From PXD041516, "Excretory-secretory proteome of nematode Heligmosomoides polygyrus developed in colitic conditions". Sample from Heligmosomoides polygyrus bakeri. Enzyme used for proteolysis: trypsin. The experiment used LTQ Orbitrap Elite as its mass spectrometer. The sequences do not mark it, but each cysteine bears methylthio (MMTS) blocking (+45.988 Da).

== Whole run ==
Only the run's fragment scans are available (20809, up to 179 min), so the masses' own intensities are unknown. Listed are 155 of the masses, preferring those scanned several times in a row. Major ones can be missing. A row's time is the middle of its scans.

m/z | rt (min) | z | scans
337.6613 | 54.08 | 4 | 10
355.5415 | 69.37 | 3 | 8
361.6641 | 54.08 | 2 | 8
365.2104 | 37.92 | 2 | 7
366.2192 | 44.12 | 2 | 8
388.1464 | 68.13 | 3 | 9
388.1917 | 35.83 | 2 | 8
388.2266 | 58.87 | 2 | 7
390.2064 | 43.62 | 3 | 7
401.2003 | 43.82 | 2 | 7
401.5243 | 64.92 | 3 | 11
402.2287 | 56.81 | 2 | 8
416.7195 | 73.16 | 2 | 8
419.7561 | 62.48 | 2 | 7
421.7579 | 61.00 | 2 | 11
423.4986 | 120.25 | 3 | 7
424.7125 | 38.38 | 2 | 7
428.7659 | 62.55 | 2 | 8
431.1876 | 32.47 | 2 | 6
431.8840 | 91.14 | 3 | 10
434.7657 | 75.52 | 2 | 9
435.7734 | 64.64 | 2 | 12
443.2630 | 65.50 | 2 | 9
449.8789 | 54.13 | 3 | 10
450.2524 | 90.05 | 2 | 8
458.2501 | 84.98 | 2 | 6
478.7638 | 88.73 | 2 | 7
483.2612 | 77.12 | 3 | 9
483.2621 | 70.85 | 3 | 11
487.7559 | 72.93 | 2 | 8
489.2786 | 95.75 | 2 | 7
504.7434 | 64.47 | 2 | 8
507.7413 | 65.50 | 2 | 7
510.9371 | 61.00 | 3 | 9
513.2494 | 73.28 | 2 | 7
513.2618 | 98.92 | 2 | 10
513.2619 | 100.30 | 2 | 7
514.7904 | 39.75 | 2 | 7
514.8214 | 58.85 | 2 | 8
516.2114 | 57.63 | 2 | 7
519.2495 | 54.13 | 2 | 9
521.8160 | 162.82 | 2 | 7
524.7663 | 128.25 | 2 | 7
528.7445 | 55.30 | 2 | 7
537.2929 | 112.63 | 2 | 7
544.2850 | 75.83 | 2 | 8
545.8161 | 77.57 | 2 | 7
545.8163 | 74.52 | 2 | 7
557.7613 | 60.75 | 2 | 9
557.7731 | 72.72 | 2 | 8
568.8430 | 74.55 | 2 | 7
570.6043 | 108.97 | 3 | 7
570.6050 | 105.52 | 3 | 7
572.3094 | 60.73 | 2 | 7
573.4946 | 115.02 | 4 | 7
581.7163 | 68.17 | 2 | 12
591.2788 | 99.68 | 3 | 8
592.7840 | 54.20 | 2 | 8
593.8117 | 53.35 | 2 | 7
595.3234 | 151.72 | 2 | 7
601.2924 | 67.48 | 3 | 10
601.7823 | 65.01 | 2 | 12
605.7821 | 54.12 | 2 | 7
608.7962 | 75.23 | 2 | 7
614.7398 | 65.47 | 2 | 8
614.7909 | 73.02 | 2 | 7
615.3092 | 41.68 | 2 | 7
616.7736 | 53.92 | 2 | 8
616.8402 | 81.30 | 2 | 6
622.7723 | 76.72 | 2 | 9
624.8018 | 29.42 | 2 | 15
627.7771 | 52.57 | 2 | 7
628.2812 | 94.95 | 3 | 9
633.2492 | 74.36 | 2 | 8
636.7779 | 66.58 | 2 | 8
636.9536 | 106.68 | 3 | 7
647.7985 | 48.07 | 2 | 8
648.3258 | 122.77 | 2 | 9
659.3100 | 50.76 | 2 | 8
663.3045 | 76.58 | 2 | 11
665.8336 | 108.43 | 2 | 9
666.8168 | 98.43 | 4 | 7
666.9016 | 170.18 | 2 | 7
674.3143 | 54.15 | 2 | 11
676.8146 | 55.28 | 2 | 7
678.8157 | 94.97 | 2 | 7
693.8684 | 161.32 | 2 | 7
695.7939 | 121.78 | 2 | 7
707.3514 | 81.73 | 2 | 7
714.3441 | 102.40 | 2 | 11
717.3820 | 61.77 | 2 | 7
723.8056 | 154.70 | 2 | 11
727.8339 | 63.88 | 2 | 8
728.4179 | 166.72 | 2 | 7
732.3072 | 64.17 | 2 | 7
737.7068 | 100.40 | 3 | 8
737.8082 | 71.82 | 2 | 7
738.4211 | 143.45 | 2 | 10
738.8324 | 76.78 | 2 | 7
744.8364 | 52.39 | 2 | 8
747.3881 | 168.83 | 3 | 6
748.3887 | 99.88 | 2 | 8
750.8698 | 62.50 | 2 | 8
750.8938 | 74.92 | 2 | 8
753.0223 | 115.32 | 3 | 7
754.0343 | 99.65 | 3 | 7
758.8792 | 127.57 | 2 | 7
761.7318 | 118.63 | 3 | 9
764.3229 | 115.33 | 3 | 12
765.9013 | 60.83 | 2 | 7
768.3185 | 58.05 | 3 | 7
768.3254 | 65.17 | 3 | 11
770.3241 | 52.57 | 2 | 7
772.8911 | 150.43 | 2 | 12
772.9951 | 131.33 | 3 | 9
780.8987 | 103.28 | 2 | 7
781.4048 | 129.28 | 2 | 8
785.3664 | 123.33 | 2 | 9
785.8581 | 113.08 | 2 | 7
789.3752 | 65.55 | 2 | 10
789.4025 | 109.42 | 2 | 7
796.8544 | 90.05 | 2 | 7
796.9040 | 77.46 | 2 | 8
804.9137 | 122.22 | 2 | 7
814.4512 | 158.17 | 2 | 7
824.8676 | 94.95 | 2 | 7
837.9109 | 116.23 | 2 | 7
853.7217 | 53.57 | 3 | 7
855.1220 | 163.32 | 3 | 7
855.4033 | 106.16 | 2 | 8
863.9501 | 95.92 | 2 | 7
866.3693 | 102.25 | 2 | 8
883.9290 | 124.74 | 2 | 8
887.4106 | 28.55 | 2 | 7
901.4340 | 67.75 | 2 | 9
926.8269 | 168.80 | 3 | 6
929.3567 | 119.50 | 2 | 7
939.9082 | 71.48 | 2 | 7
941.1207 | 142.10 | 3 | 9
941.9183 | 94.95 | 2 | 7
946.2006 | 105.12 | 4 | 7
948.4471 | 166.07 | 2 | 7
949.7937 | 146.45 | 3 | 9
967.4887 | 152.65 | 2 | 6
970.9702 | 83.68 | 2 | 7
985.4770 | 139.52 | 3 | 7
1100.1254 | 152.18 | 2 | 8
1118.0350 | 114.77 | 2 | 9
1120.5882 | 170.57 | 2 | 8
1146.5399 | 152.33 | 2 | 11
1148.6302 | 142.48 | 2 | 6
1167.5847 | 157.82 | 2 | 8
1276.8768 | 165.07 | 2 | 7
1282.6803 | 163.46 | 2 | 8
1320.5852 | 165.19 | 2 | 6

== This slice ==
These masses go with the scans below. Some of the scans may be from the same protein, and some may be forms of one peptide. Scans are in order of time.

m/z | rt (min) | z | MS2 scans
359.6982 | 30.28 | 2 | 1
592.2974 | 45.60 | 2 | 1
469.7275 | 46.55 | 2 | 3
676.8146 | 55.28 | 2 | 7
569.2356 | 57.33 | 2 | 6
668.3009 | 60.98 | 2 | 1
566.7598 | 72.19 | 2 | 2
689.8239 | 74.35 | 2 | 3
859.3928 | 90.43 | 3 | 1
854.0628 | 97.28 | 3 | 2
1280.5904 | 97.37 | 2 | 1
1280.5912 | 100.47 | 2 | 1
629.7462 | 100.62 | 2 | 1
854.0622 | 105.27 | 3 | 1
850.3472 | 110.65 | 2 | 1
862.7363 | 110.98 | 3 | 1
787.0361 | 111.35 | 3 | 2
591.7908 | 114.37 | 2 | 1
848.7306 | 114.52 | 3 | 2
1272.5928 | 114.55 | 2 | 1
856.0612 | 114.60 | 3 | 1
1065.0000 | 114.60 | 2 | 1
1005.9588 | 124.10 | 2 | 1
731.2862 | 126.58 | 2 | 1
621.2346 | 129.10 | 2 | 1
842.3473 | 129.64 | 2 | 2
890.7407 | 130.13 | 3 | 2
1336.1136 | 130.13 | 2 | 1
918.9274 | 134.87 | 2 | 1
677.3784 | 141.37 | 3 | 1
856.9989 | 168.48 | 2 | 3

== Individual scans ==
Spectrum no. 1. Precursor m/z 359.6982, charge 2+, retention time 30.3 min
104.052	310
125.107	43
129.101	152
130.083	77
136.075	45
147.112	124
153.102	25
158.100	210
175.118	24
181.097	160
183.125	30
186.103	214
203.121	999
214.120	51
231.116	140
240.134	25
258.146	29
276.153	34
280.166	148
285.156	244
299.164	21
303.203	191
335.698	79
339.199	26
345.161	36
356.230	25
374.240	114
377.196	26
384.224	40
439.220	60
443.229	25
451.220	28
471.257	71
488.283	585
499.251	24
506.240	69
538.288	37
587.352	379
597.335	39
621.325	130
Matches:
- MVNAVGK, 99%
Interpreted peaks:
- M immonium, 104.052
- y1-H2O, 129.101
- y1, 147.112
- a2, 203.121
- int(VN), 214.120
- b2, 231.116
- int(VNA), 285.156
- y3, 303.203
- b3, 345.161
- y4-H2O, 356.230
- y4, 374.240
- int(VNAV), 384.224
- y5-NH3, 471.257
- y5, 488.283
- y6, 587.352

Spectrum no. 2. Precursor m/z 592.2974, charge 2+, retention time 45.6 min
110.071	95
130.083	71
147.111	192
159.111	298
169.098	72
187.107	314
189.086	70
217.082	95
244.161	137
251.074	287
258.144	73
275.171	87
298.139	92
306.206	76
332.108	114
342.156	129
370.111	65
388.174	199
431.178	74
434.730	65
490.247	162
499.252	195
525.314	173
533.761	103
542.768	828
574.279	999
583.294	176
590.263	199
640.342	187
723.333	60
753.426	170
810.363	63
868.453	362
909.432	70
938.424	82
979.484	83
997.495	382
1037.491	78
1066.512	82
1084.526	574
Matches:
- VSEDLDHLQK, 90%
Interpreted peaks:
- H immonium, 110.071
- y1, 147.111
- a2, 159.111
- b2-H2O, 169.098
- b2, 187.107
- int(SE-CO), 189.086
- int(SE), 217.082
- y2-NH3, 258.144
- y2, 275.171
- b3-H2O, 298.139
- int(SED), 332.108
- b4, 431.178
- y7++, 434.730
- y8-H2O++, 490.247
- y8++, 499.252
- y4, 525.314
- y9-H2O++, 533.761
- y9++, 542.768
- parent-H2O++, 583.294
- y5, 640.342
- y6, 753.426
- y7, 868.453
- b8, 909.432
- y8-H2O, 979.484
- y8, 997.495
- b9, 1037.491
- y9-H2O, 1066.512
- y9, 1084.526

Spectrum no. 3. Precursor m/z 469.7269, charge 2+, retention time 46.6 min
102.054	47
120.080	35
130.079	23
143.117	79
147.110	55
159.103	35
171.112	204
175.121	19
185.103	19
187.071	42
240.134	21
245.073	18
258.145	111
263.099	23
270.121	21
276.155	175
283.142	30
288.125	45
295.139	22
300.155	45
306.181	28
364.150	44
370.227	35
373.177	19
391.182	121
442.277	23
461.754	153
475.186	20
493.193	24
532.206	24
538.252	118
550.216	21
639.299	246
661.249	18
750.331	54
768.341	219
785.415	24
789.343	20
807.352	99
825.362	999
Matches:
- LGETFDEK, 99%
Interpreted peaks:
- E immonium, 102.054
- F immonium, 120.080
- a2, 143.117
- b2, 171.112
- int(GE), 187.071
- y2-H2O, 258.145
- y2, 276.155
- b3, 300.155
- int(TFD), 364.150
- y3, 391.182
- int(ETFD), 493.193
- y4, 538.252
- y5, 639.299
- y6-H2O, 750.331
- y6, 768.341
- y7-H2O, 807.352
- y7, 825.362

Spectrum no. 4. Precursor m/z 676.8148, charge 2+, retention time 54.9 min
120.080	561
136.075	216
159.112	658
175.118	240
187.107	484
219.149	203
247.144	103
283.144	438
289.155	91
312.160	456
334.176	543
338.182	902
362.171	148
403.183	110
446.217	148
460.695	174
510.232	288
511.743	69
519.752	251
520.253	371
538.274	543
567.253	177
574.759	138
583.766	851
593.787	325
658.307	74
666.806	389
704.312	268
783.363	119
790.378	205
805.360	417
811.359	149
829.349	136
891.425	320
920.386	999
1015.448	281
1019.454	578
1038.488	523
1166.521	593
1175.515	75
Matches:
- SVFVDTHNDYR, 99%
Interpreted peaks:
- F immonium, 120.080
- Y immonium, 136.075
- a2, 159.112
- y1, 175.118
- b2, 187.107
- int(VF-CO), 219.149
- int(VF), 247.144
- b3, 334.176
- y2, 338.182
- int(FVD), 362.171
- y6++, 403.183
- y7++, 460.695
- y8++, 510.232
- y4, 567.253
- y9-H2O++, 574.759
- y9++, 583.766
- y5, 704.312
- y6, 805.360
- y7, 920.386
- b9, 1015.448
- y8, 1019.454
- y9, 1166.521

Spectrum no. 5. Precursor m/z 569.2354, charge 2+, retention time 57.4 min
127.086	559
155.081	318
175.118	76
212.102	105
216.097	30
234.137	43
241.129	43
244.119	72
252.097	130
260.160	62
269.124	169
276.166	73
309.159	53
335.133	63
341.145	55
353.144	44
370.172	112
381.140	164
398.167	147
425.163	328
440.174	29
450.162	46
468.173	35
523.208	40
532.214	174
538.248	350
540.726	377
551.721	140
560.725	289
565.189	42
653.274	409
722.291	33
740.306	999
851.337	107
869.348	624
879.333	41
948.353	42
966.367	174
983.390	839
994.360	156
Matches:
- GPNESDICTR, 99%
Interpreted peaks:
- a2, 127.086
- b2, 155.081
- y1, 175.118
- int(PN), 212.102
- a3, 241.129
- b3-NH3, 252.097
- b3, 269.124
- y2, 276.166
- int(PNE), 341.145
- a4, 370.172
- b4-NH3, 381.140
- b4, 398.167
- y3, 425.163
- b5-NH3, 468.173
- y9-NH3++, 532.214
- y4, 538.248
- y9++, 540.726
- parent-NH3++, 560.725
- y5, 653.274
- y6-H2O, 722.291
- y6, 740.306
- y7-H2O, 851.337
- y7, 869.348
- y8-NH3, 966.367
- y8, 983.390

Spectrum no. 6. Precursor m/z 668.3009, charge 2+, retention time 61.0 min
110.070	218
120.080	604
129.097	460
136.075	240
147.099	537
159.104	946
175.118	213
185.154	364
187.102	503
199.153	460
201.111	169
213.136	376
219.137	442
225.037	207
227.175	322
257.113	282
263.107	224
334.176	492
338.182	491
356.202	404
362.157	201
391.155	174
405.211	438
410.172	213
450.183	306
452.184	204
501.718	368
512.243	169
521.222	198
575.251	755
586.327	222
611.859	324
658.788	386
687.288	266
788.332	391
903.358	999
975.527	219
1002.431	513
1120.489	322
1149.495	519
Against scan 4, this peptide measures about 17.03 Da lighter. Recurring here: scan 4's b3, y1 and y2. Shifted by that mass, divided by the ion's charge: scan 4's y5 to 687.288, y6 to 788.332, y7 to 903.358, y7++ to 452.184, y8 to 1002.431.
Matches:
- SVFVDTHN[Ammonia-loss]DYR, 70%
Interpreted peaks:
- H immonium, 110.070
- F immonium, 120.080
- Y immonium, 136.075
- y1, 175.118
- b3, 334.176
- y2, 338.182
- y7++, 452.184
- y8++, 501.718
- y9++, 575.251
- y5, 687.288
- y6, 788.332
- y7, 903.358
- y8, 1002.431
- y9, 1149.495

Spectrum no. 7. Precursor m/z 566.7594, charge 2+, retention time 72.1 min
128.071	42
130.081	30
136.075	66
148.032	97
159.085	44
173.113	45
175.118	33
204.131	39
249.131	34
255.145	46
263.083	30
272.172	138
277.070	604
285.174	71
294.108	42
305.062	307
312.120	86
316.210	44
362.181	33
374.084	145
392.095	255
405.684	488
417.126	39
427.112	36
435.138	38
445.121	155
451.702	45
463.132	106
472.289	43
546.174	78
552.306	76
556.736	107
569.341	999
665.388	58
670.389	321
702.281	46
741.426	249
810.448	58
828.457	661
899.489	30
Matches:
- [Delta:H(2)C(2)]-ECSATPTVPR, 90%
Interpreted peaks:
- a1, 128.071
- y1, 175.118
- y2-NH3, 255.145
- y2, 272.172
- a2, 277.070
- y5++, 285.174
- b2, 305.062
- b3-H2O, 374.084
- b3, 392.095
- a4, 435.138
- b4-H2O, 445.121
- b4, 463.132
- y4, 472.289
- b5-H2O, 546.174
- y5, 569.341
- y6, 670.389
- y7, 741.426
- y8-H2O, 810.448
- y8, 828.457

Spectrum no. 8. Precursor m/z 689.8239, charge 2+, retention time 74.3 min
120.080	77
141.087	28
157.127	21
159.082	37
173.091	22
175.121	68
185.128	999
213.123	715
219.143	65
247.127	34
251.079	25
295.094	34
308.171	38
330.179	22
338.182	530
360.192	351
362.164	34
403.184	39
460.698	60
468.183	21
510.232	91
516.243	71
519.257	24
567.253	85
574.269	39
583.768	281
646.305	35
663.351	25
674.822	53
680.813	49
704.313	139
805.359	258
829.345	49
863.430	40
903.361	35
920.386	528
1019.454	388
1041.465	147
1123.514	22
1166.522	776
Against scan 4, the neutral mass is about 26.02 Da heavier. The peaks in common include that scan's y6, y6++, y7, y7++, y8, y8++, y9 and y9++. Shifted by that mass: scan 4's b2 to 213.123, b3 to 360.192, b9 to 1041.465.
Matches:
- [Delta:H(2)C(2)]-SVFVDTHNDYR, 50%
Interpreted peaks:
- F immonium, 120.080
- y1, 175.121
- a2, 185.128
- b2, 213.123
- y2, 338.182
- b3, 360.192
- y6++, 403.184
- y7++, 460.698
- int(DTHN), 468.183
- y8++, 510.232
- y4, 567.253
- y9++, 583.768
- parent-H2O++, 680.813
- y5, 704.313
- y6, 805.359
- y7-NH3, 903.361
- y7, 920.386
- y8, 1019.454
- b9, 1041.465
- y9, 1166.522

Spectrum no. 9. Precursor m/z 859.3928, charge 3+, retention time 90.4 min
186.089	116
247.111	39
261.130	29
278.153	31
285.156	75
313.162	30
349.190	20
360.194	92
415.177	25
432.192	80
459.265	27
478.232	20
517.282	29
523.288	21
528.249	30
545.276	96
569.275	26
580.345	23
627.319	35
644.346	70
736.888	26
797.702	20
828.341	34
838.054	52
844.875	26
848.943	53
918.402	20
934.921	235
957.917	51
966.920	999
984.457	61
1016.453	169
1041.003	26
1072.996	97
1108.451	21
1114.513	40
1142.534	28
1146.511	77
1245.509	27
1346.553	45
Matches:
- ANVM[Oxidation]LVPM[Oxidation]GATITHDDEAAEEAMK, 99%
Interpreted peaks:
- b2, 186.089
- int(VM[Oxidation]), 247.111
- y2-NH3, 261.130
- y2, 278.153
- b3, 285.156
- y3, 349.190
- int(VM[Oxidation]L), 360.194
- b4, 432.192
- int(VM[Oxidation]LV), 459.265
- y4, 478.232
- a5, 517.282
- b5-NH3, 528.249
- b5, 545.276
- b6-CH4SO, 580.345
- b6-NH3, 627.319
- b6, 644.346
- y22+++, 797.702
- y16++, 844.875
- y17++, 918.402
- y18-CH4SO++, 934.921
- y18-H2O++, 957.917
- y18++, 966.920
- y19-CH4SO++, 984.457
- y19++, 1016.453
- y20-CH4SO++, 1041.003
- y20++, 1072.996
- y10, 1108.451
- y21-CH4SO++, 1114.513
- y21++, 1146.511
- y11, 1245.509
- y12, 1346.553

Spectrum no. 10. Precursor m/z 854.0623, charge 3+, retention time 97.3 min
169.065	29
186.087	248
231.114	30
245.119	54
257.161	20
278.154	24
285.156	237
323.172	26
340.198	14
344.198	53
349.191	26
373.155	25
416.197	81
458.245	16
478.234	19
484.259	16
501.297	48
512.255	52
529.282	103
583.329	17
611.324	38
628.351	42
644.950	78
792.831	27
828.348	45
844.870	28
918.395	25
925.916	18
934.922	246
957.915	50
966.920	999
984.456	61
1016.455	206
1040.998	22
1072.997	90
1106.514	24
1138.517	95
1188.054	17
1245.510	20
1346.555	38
Compared with scan 9, this peptide measures about 15.99 Da lighter. Recurring here: that scan's y4, y11, y12, y16++, y17++, y18++, y19++ and y20++. Moved by the same mass, divided by the ion's charge: that scan's b4 to 416.197, b5 to 529.282, b6 to 628.351, y21++ to 1138.517.
Matches:
- ANVMLVPM[Oxidation]GATITHDDEAAEEAMK, 99%
Interpreted peaks:
- b2, 186.087
- a3, 257.161
- y2, 278.154
- b3, 285.156
- int(VML), 344.198
- y3, 349.191
- int(PM[Oxidation]GA), 373.155
- b4, 416.197
- int(NVML), 458.245
- y4, 478.234
- b5-NH3, 512.255
- b5, 529.282
- b6-NH3, 611.324
- b6, 628.351
- y16++, 844.870
- y17++, 918.395
- y18-CH4SO++, 934.922
- y18-H2O++, 957.915
- y18++, 966.920
- y19-CH4SO++, 984.456
- y19++, 1016.455
- y20-CH4SO++, 1040.998
- y20++, 1072.997
- y21-CH4SO++, 1106.514
- y21++, 1138.517
- y22++, 1188.054
- y11, 1245.510
- y12, 1346.555

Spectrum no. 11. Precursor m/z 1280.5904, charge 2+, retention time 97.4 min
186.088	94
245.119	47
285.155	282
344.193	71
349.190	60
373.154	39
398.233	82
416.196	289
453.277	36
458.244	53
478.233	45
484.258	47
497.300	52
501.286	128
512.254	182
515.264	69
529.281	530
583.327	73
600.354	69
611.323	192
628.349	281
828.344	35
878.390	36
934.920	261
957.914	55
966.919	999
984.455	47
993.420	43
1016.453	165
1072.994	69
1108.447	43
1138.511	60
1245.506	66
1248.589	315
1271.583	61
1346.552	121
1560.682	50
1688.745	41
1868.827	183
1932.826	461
Same neutral mass as scan 10, at another charge and at about the same time. Shared peaks include that scan's y3, y4, y11, y12, y18++, y19++, y20++ and y21++.
Matches:
- ANVMLVPM[Oxidation]GATITHDDEAAEEAMK, 99%
Interpreted peaks:
- b2, 186.088
- b3, 285.155
- y3, 349.190
- int(PM[Oxidation]GA), 373.154
- b4, 416.196
- int(NVML), 458.244
- y4, 478.233
- a5, 501.286
- b5-NH3, 512.254
- b5, 529.281
- a6, 600.354
- b6-NH3, 611.323
- b6, 628.349
- y8, 878.390
- y18-CH4SO++, 934.920
- y18-H2O++, 957.914
- y18++, 966.919
- y19-CH4SO++, 984.455
- y9, 993.420
- y19++, 1016.453
- y20++, 1072.994
- y10, 1108.447
- y21++, 1138.511
- y11, 1245.506
- parent-CH4SO++, 1248.589
- parent-H2O++, 1271.583
- y12, 1346.552
- y14, 1560.682
- y16, 1688.745
- y18-CH4SO, 1868.827
- y18, 1932.826

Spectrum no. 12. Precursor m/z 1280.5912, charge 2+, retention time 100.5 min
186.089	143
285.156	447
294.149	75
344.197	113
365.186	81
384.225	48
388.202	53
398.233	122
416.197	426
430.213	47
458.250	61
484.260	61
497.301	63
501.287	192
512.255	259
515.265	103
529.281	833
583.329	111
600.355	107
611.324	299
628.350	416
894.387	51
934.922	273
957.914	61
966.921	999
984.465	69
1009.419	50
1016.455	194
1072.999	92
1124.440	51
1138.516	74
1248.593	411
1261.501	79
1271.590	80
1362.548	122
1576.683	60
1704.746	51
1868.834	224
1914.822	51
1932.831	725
Same precursor as scan 11, but 3 min later. A modification may sit on another residue here, which would move the fragments between the two sites. The peaks in common include scan 11's b4, b5, b6, y18, y18++, y19++, y20++ and y21++.
Matches:
- ANVMLVPMGATITHDDEAAEEAM[Oxidation]K, 99%
Interpreted peaks:
- b2, 186.089
- b3, 285.156
- y2, 294.149
- y3, 365.186
- a4, 388.202
- b4, 416.197
- a5, 501.287
- b5-NH3, 512.255
- b5, 529.281
- a6, 600.355
- b6-NH3, 611.324
- b6, 628.350
- y8, 894.387
- y18-CH4SO++, 934.922
- y18-H2O++, 957.914
- y18++, 966.921
- y9, 1009.419
- y19++, 1016.455
- y20++, 1072.999
- y10, 1124.440
- y21++, 1138.516
- parent-CH4SO++, 1248.593
- y11, 1261.501
- parent-H2O++, 1271.590
- y12, 1362.548
- y14, 1576.683
- y16, 1704.746
- y18-CH4SO, 1868.834
- y18-H2O, 1914.822
- y18, 1932.831

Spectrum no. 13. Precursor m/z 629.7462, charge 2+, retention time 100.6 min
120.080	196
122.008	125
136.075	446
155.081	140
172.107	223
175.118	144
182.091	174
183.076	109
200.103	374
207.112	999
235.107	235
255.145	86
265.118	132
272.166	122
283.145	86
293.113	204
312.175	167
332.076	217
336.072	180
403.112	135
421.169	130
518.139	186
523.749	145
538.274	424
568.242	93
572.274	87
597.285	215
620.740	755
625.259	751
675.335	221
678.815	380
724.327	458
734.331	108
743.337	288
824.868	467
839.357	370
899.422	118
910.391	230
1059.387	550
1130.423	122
Matches:
- QACADVGFCPR, 99%
Interpreted peaks:
- F immonium, 120.080
- a2, 172.107
- y1, 175.118
- b2-H2O, 182.091
- b2-NH3, 183.076
- b2, 200.103
- y2-NH3, 255.145
- b3-NH3, 332.076
- b4-NH3, 403.112
- y3, 421.169
- b5-NH3, 518.139
- y4, 568.242
- parent-H2O++, 620.740
- y5, 625.259
- y6, 724.327
- y7, 839.357
- y8, 910.391
- y9, 1059.387
- y10, 1130.423

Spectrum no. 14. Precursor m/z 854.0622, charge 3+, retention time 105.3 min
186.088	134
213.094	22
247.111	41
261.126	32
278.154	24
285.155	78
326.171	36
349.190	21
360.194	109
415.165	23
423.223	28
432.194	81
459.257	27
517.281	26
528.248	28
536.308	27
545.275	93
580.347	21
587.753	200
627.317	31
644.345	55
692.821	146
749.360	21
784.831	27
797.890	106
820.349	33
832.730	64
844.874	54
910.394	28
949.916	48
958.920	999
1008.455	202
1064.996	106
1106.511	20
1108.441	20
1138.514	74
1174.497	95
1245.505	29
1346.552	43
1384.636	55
Same precursor as scan 10, but 8 min later. A modification may sit on another residue here, which would move the fragments between the two sites. Shared peaks include scan 10's b2, b3, y2, y3, y11, y12, y16++ and y21++.
Matches:
- ANVM[Oxidation]LVPMGATITHDDEAAEEAMK, 99%
Interpreted peaks:
- b2, 186.088
- int(VM[Oxidation]), 247.111
- y2-NH3, 261.126
- y2, 278.154
- b3, 285.155
- y3, 349.190
- int(VM[Oxidation]L), 360.194
- b4-NH3, 415.165
- b4, 432.194
- a5, 517.281
- b5-NH3, 528.248
- b5, 545.275
- b6-CH4SO, 580.347
- b6-NH3, 627.317
- b6, 644.345
- parent-CH4SO+++, 832.730
- y16++, 844.874
- y17++, 910.394
- y18-H2O++, 949.916
- y18++, 958.920
- y19++, 1008.455
- y20++, 1064.996
- y21-CH4SO++, 1106.511
- y10, 1108.441
- y21++, 1138.514
- y11, 1245.505
- y12, 1346.552

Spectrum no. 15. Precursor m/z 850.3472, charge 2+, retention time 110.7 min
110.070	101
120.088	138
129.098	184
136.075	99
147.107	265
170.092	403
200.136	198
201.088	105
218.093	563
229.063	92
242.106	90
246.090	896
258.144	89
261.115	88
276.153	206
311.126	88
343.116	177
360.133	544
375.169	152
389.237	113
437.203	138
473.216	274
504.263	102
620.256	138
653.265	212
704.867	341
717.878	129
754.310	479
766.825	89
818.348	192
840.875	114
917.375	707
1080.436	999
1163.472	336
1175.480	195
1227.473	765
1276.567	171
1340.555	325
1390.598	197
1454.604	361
Matches:
- NMNLM[Oxidation]YYTCDIEK, 99%
Interpreted peaks:
- Y immonium, 136.075
- a2, 218.093
- b2-NH3, 229.063
- b2, 246.090
- y2-H2O, 258.144
- y2, 276.153
- b3, 360.133
- int(NLM[Oxidation]), 375.169
- y3, 389.237
- b4, 473.216
- y4, 504.263
- b5, 620.256
- y5, 653.265
- y6, 754.310
- parent-CH4SO++, 818.348
- y7, 917.375
- y8, 1080.436
- y9-CH4SO, 1163.472
- y9, 1227.473
- y10, 1340.555
- y11-CH4SO, 1390.598
- y11, 1454.604

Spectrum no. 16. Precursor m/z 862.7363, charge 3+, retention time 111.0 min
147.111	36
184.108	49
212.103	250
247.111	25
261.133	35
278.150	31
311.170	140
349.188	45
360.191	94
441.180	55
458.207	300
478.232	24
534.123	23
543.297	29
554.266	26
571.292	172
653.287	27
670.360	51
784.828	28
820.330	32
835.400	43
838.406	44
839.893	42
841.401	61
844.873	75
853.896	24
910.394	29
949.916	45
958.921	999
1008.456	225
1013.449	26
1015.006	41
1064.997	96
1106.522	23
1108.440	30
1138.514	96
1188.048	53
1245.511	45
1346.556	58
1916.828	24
Against scan 9, this peptide measures about 10.03 Da heavier. The peaks in common include scan 9's y2, y3, y4, y10, y11, y12 and y16++.
Matches:
- [Delta:H(2)C(2)]-ANVM[Oxidation]LVPMGATITHDDEAAEEAMK, 85%
Interpreted peaks:
- y1, 147.111
- a2, 184.108
- b2, 212.103
- int(VM[Oxidation]), 247.111
- y2, 278.150
- b3, 311.170
- y3, 349.188
- b4-NH3, 441.180
- b4, 458.207
- y4, 478.232
- a5, 543.297
- b5-NH3, 554.266
- b5, 571.292
- b6, 670.360
- parent-CH4SO+++, 841.401
- y16++, 844.873
- y17++, 910.394
- y18-H2O++, 949.916
- y18++, 958.921
- y19++, 1008.456
- y20++, 1064.997
- y21-CH4SO++, 1106.522
- y10, 1108.440
- y21++, 1138.514
- y22++, 1188.048
- y11, 1245.511
- y12, 1346.556
- y18, 1916.828

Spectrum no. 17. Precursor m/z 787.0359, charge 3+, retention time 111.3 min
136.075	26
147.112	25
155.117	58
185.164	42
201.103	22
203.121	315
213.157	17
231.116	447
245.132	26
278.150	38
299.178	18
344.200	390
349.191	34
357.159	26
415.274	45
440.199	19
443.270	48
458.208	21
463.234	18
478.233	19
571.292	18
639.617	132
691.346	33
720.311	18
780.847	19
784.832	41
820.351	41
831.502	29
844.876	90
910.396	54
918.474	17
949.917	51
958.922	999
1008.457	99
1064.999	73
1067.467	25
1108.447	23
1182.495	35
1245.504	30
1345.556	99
Relative to scan 14, the neutral mass is about 201.08 Da lighter. The peaks in common include that scan's y3, y10, y11, y16++, y17++, y18++, y19++ and y20++. Shifted by that mass: that scan's b4 to 231.116 (b2 here), b5 to 344.200 (b3 here), b6 to 443.270 (b4 here).
Matches:
- VMLVPMGATITHDDEAAEEAMK, 99%
Interpreted peaks:
- y1, 147.112
- a2, 203.121
- b2, 231.116
- int(ML), 245.132
- b3, 344.200
- y3, 349.191
- int(PMGA), 357.159
- a4, 415.274
- b4, 443.270
- int(PMGAT), 458.208
- y4, 478.233
- int(PMGATI), 571.292
- y14++, 780.847
- y16++, 844.876
- y17++, 910.396
- y18-H2O++, 949.917
- y18++, 958.922
- y19++, 1008.457
- y20++, 1064.999
- y10, 1108.447
- y11, 1245.504

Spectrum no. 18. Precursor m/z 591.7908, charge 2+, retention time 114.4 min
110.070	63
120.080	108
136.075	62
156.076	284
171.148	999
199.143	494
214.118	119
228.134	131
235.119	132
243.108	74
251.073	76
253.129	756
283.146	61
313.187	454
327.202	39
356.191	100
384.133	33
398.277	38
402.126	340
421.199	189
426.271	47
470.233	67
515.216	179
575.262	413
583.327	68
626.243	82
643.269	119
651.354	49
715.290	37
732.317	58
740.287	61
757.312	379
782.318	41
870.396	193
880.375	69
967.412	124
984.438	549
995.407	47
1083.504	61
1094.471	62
Matches:
- VVNLNQLCPH, 99%
Interpreted peaks:
- H immonium, 110.070
- y1, 156.076
- a2, 171.148
- b2, 199.143
- int(VN), 214.118
- int(NL), 228.134
- y2-H2O, 235.119
- int(NQ), 243.108
- y2, 253.129
- b3, 313.187
- int(VNL), 327.202
- int(LNQ), 356.191
- a4, 398.277
- y3, 402.126
- b4, 426.271
- int(NLNQ), 470.233
- y4, 515.216
- y5-NH3, 626.243
- y5, 643.269
- y6-NH3, 740.287
- y6, 757.312
- y7, 870.396
- y8-NH3, 967.412
- y8, 984.438
- y9, 1083.504

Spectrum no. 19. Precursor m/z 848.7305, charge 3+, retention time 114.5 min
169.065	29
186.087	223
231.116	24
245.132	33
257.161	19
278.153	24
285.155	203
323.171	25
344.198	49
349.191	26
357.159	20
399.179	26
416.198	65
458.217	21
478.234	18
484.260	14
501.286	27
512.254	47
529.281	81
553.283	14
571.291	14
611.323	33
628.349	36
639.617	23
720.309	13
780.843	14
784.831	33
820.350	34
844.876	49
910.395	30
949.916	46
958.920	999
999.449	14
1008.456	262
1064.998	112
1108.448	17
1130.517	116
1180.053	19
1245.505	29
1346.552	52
Against scan 14, the neutral mass is about 16.00 Da lighter. Shared peaks include that scan's y10, y11, y12, y16++, y17++, y18++, y19++ and y20++. Moved by the same mass, divided by the ion's charge: scan 14's b4 to 416.198, b5 to 529.281, b6 to 628.349, y21++ to 1130.517.
Matches:
- ANVMLVPMGATITHDDEAAEEAMK, 99%
Interpreted peaks:
- b2, 186.087
- int(VM), 231.116
- int(ML), 245.132
- a3, 257.161
- y2, 278.153
- b3, 285.155
- int(VML), 344.198
- y3, 349.191
- int(PMGA), 357.159
- b4, 416.198
- y4, 478.234
- a5, 501.286
- b5-NH3, 512.254
- b5, 529.281
- int(PMGATI), 571.291
- b6-NH3, 611.323
- b6, 628.349
- y14++, 780.843
- y16++, 844.876
- y17++, 910.395
- y18-H2O++, 949.916
- y18++, 958.920
- y19-H2O++, 999.449
- y19++, 1008.456
- y20++, 1064.998
- y10, 1108.448
- y21++, 1130.517
- y22++, 1180.053
- y11, 1245.505
- y12, 1346.552

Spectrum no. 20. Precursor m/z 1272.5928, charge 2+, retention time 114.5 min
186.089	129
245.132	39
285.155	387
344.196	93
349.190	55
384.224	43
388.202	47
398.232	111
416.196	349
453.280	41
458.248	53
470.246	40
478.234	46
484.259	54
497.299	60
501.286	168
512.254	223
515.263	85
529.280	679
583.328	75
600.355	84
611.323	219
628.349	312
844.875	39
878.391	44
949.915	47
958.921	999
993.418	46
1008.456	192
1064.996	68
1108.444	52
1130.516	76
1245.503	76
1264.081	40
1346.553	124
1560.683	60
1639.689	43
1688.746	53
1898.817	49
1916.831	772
Same neutral mass as scan 19, in a different charge state and at about the same time. Shared peaks include that scan's y10, y11, y12, y16++, y18++, y19++, y20++ and y21++.
Matches:
- ANVMLVPMGATITHDDEAAEEAMK, 99%
Interpreted peaks:
- b2, 186.089
- int(ML), 245.132
- b3, 285.155
- y3, 349.190
- a4, 388.202
- b4, 416.196
- y4, 478.234
- a5, 501.286
- b5-NH3, 512.254
- b5, 529.280
- a6, 600.355
- b6-NH3, 611.323
- b6, 628.349
- y16++, 844.875
- y8, 878.391
- y18-H2O++, 949.915
- y18++, 958.921
- y9, 993.418
- y19++, 1008.456
- y20++, 1064.996
- y10, 1108.444
- y21++, 1130.516
- y11, 1245.503
- parent-NH3++, 1264.081
- y12, 1346.553
- y14, 1560.683
- y16, 1688.746
- y18-H2O, 1898.817
- y18, 1916.831

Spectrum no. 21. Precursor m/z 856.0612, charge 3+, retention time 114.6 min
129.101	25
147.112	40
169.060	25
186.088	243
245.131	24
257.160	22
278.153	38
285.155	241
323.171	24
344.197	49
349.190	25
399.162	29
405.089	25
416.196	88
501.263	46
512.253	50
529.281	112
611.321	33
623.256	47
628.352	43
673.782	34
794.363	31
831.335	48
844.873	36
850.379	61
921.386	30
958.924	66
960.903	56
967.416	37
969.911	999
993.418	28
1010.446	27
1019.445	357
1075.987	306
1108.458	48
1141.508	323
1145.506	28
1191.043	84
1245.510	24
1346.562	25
Matches: none found

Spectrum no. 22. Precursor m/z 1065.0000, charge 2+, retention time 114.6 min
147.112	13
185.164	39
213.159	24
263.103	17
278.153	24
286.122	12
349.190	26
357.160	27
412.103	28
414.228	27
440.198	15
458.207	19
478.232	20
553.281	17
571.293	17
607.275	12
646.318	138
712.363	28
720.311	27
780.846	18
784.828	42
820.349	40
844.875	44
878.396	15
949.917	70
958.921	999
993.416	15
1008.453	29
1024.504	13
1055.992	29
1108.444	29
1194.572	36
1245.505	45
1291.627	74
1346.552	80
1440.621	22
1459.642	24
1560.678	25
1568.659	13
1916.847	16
Against scan 17, this peptide measures about 230.10 Da lighter. Shared peaks include that scan's y3, y4, y10, y11, y14++, y16++, y18++ and y19++.
Matches:
- LVPMGATITHDDEAAEEAMK, 99%
Interpreted peaks:
- y1, 147.112
- a2, 185.164
- b2, 213.159
- y2, 278.153
- int(PMG), 286.122
- y3, 349.190
- int(PMGA), 357.160
- int(PMGAT), 458.207
- y4, 478.232
- int(PMGATI), 571.293
- y5, 607.275
- y14++, 780.846
- y16++, 844.875
- y8, 878.396
- y18-H2O++, 949.917
- y18++, 958.921
- y9, 993.416
- y19++, 1008.453
- parent-H2O++, 1055.992
- y10, 1108.444
- y11, 1245.505
- y12, 1346.552
- y13, 1459.642
- y14, 1560.678
- y18, 1916.847

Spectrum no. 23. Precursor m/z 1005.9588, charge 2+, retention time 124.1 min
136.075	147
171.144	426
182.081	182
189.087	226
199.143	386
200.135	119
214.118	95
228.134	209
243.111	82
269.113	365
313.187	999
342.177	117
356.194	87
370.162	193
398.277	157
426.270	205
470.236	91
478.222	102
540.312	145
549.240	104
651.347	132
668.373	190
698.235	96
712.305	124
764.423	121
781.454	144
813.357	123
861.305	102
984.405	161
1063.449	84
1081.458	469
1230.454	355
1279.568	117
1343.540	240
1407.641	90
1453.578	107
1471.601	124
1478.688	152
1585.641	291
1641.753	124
Against scan 18, this peptide measures about 828.34 Da heavier. Recurring here: scan 18's b2, b3 and b4. Moved by the same mass: that scan's y1 to 984.405 (y8 here), y2 to 1081.458 (y9 here), y3 to 1230.454 (y10 here), y4 to 1343.540 (y11 here), y5 to 1471.601 (y12 here).
Matches:
- VVNLNQLCPHNEAYTSY, 99%
Interpreted peaks:
- Y immonium, 136.075
- y1, 182.081
- int(TS), 189.087
- b2, 199.143
- int(VN), 214.118
- int(NL), 228.134
- int(NQ), 243.111
- y2, 269.113
- b3, 313.187
- int(NLN), 342.177
- int(LNQ), 356.194
- y3, 370.162
- a4, 398.277
- b4, 426.270
- int(NLNQ), 470.236
- b5, 540.312
- int(PHNEA), 549.240
- b6-NH3, 651.347
- b6, 668.373
- int(PHNEAY), 712.305
- b7-NH3, 764.423
- b7, 781.454
- y8, 984.405
- y9-H2O, 1063.449
- y9, 1081.458
- y10, 1230.454
- y11, 1343.540
- b12, 1407.641
- y12-H2O, 1453.578
- y12, 1471.601
- b13, 1478.688
- y13, 1585.641
- b14, 1641.753

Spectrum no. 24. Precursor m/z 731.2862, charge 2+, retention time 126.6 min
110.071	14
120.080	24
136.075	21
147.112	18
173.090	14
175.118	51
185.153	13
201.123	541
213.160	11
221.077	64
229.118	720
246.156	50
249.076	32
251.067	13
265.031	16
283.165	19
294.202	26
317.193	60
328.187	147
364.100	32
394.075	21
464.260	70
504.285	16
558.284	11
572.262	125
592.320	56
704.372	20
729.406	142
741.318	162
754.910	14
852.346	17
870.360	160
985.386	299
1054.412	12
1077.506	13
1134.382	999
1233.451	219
Matches:
- DLVCDECQFAAR, 99%
Interpreted peaks:
- F immonium, 120.080
- y1, 175.118
- a2, 201.123
- int(LV), 213.160
- b2, 229.118
- y2, 246.156
- int(CD), 265.031
- y3, 317.193
- b3, 328.187
- int(VCD), 364.100
- int(CDE), 394.075
- y4, 464.260
- y5, 592.320
- y6, 741.318
- y7-H2O, 852.346
- y7, 870.360
- y8, 985.386
- y9, 1134.382
- y10, 1233.451

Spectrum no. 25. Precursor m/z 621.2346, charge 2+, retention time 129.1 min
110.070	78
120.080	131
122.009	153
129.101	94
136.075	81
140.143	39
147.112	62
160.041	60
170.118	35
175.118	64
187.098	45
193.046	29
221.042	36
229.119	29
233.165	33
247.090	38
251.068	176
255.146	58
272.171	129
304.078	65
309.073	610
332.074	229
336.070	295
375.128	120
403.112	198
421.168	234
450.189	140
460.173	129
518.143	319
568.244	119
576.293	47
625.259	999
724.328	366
Compared with scan 13, this peptide measures about 17.02 Da lighter. The peaks in common include that scan's y1, y3, y4, y5 and y6.
Matches:
- [Gln->pyro-Glu]-QACADVGFCPR, 99%
Interpreted peaks:
- F immonium, 120.080
- y1, 175.118
- int(AC-CO), 193.046
- int(AC), 221.042
- y2-NH3, 255.146
- y2, 272.171
- a3, 304.078
- b3, 332.074
- int(CAD), 336.070
- b4, 403.112
- y3, 421.168
- b5, 518.143
- y4, 568.244
- y5, 625.259
- y6, 724.328

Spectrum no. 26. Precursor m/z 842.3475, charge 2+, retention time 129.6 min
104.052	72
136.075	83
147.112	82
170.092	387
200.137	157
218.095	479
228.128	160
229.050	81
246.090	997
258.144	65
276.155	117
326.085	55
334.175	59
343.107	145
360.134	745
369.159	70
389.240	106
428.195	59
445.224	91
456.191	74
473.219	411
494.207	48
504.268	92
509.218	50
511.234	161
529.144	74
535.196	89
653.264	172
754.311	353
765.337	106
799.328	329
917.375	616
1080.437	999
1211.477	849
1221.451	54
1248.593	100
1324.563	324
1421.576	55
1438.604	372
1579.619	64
Compared with scan 15, this peptide measures about 16.00 Da lighter. Recurring here: scan 15's b4, y2, y3, y4, y5, y6, y7 and y8. Moved by the same mass: that scan's y9 to 1211.477, y10 to 1324.563, y11 to 1438.604.
Matches:
- NMNLMYYTCDIEK, 99%
Interpreted peaks:
- M immonium, 104.052
- Y immonium, 136.075
- y1, 147.112
- a2, 218.095
- b2, 246.090
- y2-H2O, 258.144
- y2, 276.155
- b3-NH3, 343.107
- b3, 360.134
- y3, 389.240
- a4, 445.224
- b4-NH3, 456.191
- b4, 473.219
- y4, 504.268
- int(YTCD), 529.144
- y5, 653.264
- y6, 754.311
- y7, 917.375
- y8, 1080.437
- y9, 1211.477
- y10, 1324.563
- y11-NH3, 1421.576
- y11, 1438.604

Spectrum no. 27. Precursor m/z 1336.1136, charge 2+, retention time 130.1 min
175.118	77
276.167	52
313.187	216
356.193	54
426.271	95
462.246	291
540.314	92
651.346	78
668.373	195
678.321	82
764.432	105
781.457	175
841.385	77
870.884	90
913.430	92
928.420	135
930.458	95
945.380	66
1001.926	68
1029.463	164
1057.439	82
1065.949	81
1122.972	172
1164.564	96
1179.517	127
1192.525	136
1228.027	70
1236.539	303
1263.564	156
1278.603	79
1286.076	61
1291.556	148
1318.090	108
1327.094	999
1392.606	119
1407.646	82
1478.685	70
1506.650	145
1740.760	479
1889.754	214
Matches:
- VVNLNQLCPHNEAYTSYTDWTR picked at isotope +1, 99%
Interpreted peaks:
- y1, 175.118
- y2, 276.167
- b3, 313.187
- int(LNQ), 356.193
- b4, 426.271
- y3, 462.246
- b5, 540.314
- b6-NH3, 651.346
- b6, 668.373
- y5, 678.321
- b7-NH3, 764.432
- b7, 781.457
- y6, 841.385
- y14++, 870.884
- b8-NH3, 913.430
- y7, 928.420
- b8, 930.458
- y15++, 945.380
- y16++, 1001.926
- y8, 1029.463
- y17-NH3++, 1057.439
- y17++, 1065.949
- y18++, 1122.972
- b10, 1164.564
- y19++, 1179.517
- y9, 1192.525
- y20-NH3++, 1228.027
- y20++, 1236.539
- y10, 1263.564
- b11, 1278.603
- y21++, 1286.076
- parent-NH3++, 1327.094
- y11, 1392.606
- b12, 1407.646
- b13, 1478.685
- y12, 1506.650
- y14, 1740.760
- y15, 1889.754

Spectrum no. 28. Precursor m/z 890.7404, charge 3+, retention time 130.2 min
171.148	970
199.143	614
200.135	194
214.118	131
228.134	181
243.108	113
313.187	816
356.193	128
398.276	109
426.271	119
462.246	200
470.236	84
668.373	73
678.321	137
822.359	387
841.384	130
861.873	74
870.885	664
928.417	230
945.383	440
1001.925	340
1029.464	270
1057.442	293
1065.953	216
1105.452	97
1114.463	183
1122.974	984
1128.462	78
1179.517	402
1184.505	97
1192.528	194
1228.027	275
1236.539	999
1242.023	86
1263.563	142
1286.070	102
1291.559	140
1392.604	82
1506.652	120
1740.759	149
Relative to scan 23, this peptide measures about 659.30 Da heavier. Recurring here: scan 23's b2, b3, b4 and b6. Moved by the same mass: that scan's y1 to 841.384 (y6 here), y2 to 928.417 (y7 here), y3 to 1029.464 (y8 here), y9 to 1740.759 (y14 here).
Matches:
- VVNLNQLCPHNEAYTSYTDWTR, 99%
Interpreted peaks:
- a2, 171.148
- b2, 199.143
- int(VN), 214.118
- int(NL), 228.134
- int(NQ), 243.108
- b3, 313.187
- int(LNQ), 356.193
- a4, 398.276
- b4, 426.271
- y3, 462.246
- int(NLNQ), 470.236
- b6, 668.373
- y5, 678.321
- y13++, 822.359
- y6, 841.384
- y14-H2O++, 861.873
- y14++, 870.885
- y7, 928.417
- y15++, 945.383
- y16++, 1001.925
- y8, 1029.464
- y17-NH3++, 1057.442
- y17++, 1065.953
- y18-NH3++, 1114.463
- y18++, 1122.974
- y19++, 1179.517
- y9, 1192.528
- y20-NH3++, 1228.027
- y20++, 1236.539
- y10, 1263.563
- y21++, 1286.070
- y11, 1392.604
- y12, 1506.652
- y14, 1740.759

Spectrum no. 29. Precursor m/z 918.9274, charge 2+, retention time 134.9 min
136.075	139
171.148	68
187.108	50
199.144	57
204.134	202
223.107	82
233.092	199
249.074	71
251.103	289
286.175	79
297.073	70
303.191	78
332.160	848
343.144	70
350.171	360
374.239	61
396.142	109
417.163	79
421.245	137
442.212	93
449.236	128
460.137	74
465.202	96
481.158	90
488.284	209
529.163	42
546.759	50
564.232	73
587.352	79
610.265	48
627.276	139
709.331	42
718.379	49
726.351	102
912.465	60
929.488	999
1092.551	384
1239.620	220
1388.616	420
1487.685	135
Against scan 1, the neutral mass is about 1118.46 Da heavier. Recurring here: scan 1's y4, y5 and y6.
Matches:
- YSVVCFYPNMVNAVGK, 99%
Interpreted peaks:
- Y immonium, 136.075
- int(VV-CO), 171.148
- y2-NH3, 187.108
- int(VV), 199.144
- y2, 204.134
- a2, 223.107
- b2-H2O, 233.092
- int(VC), 249.074
- b2, 251.103
- y3-NH3, 286.175
- int(CF), 297.073
- b3-H2O, 332.160
- int(PNM), 343.144
- b3, 350.171
- y4, 374.239
- int(VCF), 396.142
- a4, 421.245
- int(PNMV), 442.212
- b4, 449.236
- int(CFY), 460.137
- y5, 488.284
- y6, 587.352
- y9-NH3, 912.465
- y9, 929.488
- y10, 1092.551
- y11, 1239.620
- y12, 1388.616
- y13, 1487.685

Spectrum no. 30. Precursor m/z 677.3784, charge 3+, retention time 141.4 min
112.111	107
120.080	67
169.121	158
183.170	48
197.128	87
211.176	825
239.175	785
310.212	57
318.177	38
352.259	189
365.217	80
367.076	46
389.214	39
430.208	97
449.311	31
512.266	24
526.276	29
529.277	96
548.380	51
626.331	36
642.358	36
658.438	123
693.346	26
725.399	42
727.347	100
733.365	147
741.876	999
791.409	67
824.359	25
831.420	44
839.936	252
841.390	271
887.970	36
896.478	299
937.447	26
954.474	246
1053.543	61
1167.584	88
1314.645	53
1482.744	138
Matches: none found

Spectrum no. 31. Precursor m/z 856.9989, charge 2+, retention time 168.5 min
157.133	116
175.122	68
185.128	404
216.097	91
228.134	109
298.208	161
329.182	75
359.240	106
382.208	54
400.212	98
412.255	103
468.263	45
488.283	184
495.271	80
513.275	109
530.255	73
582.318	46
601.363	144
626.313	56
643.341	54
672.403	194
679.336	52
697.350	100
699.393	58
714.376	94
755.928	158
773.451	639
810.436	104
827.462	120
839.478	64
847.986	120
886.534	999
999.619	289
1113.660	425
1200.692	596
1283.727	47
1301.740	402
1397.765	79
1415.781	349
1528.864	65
Matches:
- IALNTSNIITAIEALR, 99%
Interpreted peaks:
- a2, 157.133
- b2, 185.128
- int(NT), 216.097
- int(LN), 228.134
- b3, 298.208
- int(LNT), 329.182
- y3, 359.240
- b4, 412.255
- y4, 488.283
- b6-H2O, 582.318
- y5, 601.363
- y6, 672.403
- b7-NH3, 697.350
- y13-H2O++, 699.393
- b7, 714.376
- y14-H2O++, 755.928
- y7, 773.451
- b8-NH3, 810.436
- b8, 827.462
- parent-H2O++, 847.986
- y8, 886.534
- y9, 999.619
- y10, 1113.660
- y11, 1200.692
- y12-H2O, 1283.727
- y12, 1301.740
- y13-H2O, 1397.765
- y13, 1415.781
- y14, 1528.864

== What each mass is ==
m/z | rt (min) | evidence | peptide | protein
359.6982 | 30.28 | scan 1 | MVNAVGK | Venom allergen/ancylostoma secreted protein-like 7 isoform 1 (G4XWX4)
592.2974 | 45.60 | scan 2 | VSEDLDHLQK | 4-hydroxyphenylpyruvate dioxygenase (A0A183FN18)
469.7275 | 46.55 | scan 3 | LGETFDEK | FABP domain-containing protein (A0A183G7I2)
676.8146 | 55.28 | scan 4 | SVFVDTHNDYR | Venom allergen/ancylostoma secreted protein-like 7 isoform 1 (G4XWX4)
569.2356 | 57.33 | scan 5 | GPNESDICTR | Venom allergen/ancylostoma secreted protein-like 7 isoform 1 (G4XWX4)
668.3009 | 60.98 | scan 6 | SVFVDTHN[Ammonia-loss]DYR (uncertain) | Venom allergen/ancylostoma secreted protein-like 7 isoform 1 (G4XWX4), if the peptide is right
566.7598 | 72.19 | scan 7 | [Delta:H(2)C(2)]-ECSATPTVPR | Venom allergen/ancylostoma secreted protein-like 7 isoform 1 (G4XWX4)
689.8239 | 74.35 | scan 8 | [Delta:H(2)C(2)]-SVFVDTHNDYR (uncertain) | Venom allergen/ancylostoma secreted protein-like 7 isoform 1 (G4XWX4), if the peptide is right
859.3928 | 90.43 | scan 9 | ANVM[Oxidation]LVPM[Oxidation]GATITHDDEAAEEAMK | Venom allergen/ancylostoma secreted protein-like 7 isoform 1 (G4XWX4)
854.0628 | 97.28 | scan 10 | ANVMLVPM[Oxidation]GATITHDDEAAEEAMK | Venom allergen/ancylostoma secreted protein-like 7 isoform 1 (G4XWX4)
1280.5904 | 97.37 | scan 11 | ANVMLVPM[Oxidation]GATITHDDEAAEEAMK | Venom allergen/ancylostoma secreted protein-like 7 isoform 1 (G4XWX4)
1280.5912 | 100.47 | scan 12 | ANVMLVPMGATITHDDEAAEEAM[Oxidation]K | Venom allergen/ancylostoma secreted protein-like 7 isoform 1 (G4XWX4)
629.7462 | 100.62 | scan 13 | QACADVGFCPR | Saposin B-type domain-containing protein (A0A183GWL0)
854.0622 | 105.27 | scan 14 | ANVM[Oxidation]LVPMGATITHDDEAAEEAMK | Venom allergen/ancylostoma secreted protein-like 7 isoform 1 (G4XWX4)
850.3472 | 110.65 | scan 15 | NMNLM[Oxidation]YYTCDIEK | Venom allergen/ancylostoma secreted protein-like 7 isoform 1 (G4XWX4)
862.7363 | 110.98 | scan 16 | [Delta:H(2)C(2)]-ANVM[Oxidation]LVPMGATITHDDEAAEEAMK | Venom allergen/ancylostoma secreted protein-like 7 isoform 1 (G4XWX4)
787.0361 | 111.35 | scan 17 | VMLVPMGATITHDDEAAEEAMK | Venom allergen/ancylostoma secreted protein-like 7 isoform 1 (G4XWX4)
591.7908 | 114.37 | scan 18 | VVNLNQLCPH | Venom allergen/ancylostoma secreted protein-like 7 isoform 1 (G4XWX4)
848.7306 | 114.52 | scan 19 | ANVMLVPMGATITHDDEAAEEAMK | Venom allergen/ancylostoma secreted protein-like 7 isoform 1 (G4XWX4)
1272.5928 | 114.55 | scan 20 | ANVMLVPMGATITHDDEAAEEAMK | Venom allergen/ancylostoma secreted protein-like 7 isoform 1 (G4XWX4)
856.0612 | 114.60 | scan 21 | unlabelled | -
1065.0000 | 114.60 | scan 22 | LVPMGATITHDDEAAEEAMK | Venom allergen/ancylostoma secreted protein-like 7 isoform 1 (G4XWX4)
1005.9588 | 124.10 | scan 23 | VVNLNQLCPHNEAYTSY | Venom allergen/ancylostoma secreted protein-like 7 isoform 1 (G4XWX4)
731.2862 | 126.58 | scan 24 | DLVCDECQFAAR | Saposin B-type domain-containing protein (A0A183GWL0)
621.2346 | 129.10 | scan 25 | [Gln->pyro-Glu]-QACADVGFCPR | Saposin B-type domain-containing protein (A0A183GWL0)
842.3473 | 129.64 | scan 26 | NMNLMYYTCDIEK | Venom allergen/ancylostoma secreted protein-like 7 isoform 1 (G4XWX4)
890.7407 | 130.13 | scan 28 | VVNLNQLCPHNEAYTSYTDWTR | Venom allergen/ancylostoma secreted protein-like 7 isoform 1 (G4XWX4)
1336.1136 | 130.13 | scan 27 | VVNLNQLCPHNEAYTSYTDWTR picked at isotope +1 | Venom allergen/ancylostoma secreted protein-like 7 isoform 1 (G4XWX4)
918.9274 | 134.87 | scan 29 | YSVVCFYPNMVNAVGK | Venom allergen/ancylostoma secreted protein-like 7 isoform 1 (G4XWX4)
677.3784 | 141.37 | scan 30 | unlabelled | -
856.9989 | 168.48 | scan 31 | IALNTSNIITAIEALR | 4-hydroxyphenylpyruvate dioxygenase (A0A183FN18)

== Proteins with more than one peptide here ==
- Scans 1, 4, 5, 7, 9, 10, 11, 12, 14, 15, 16, 17, 18, 19, 20, 22, 23, 26, 27, 28 and 29: 12 peptides of Venom allergen/ancylostoma secreted protein-like 7 isoform 1 (G4XWX4). These scans cover residues 21-53, 74-86, 94-103, 107-130, 181-196 and 202-211 of its 235 residues. Scans 6 and 8 may belong here too.
- Scans 2 and 31: 2 peptides of 4-hydroxyphenylpyruvate dioxygenase (HPBE_LOCUS8849, A0A183FN18). These scans cover residues 252-267 and 295-304 of its 378 residues.
- Scans 13, 24 and 25: 2 peptides of Saposin B-type domain-containing protein (HPBE_LOCUS27080, A0A183GWL0). These scans cover residues 3-14 and 72-82 of its 99 residues.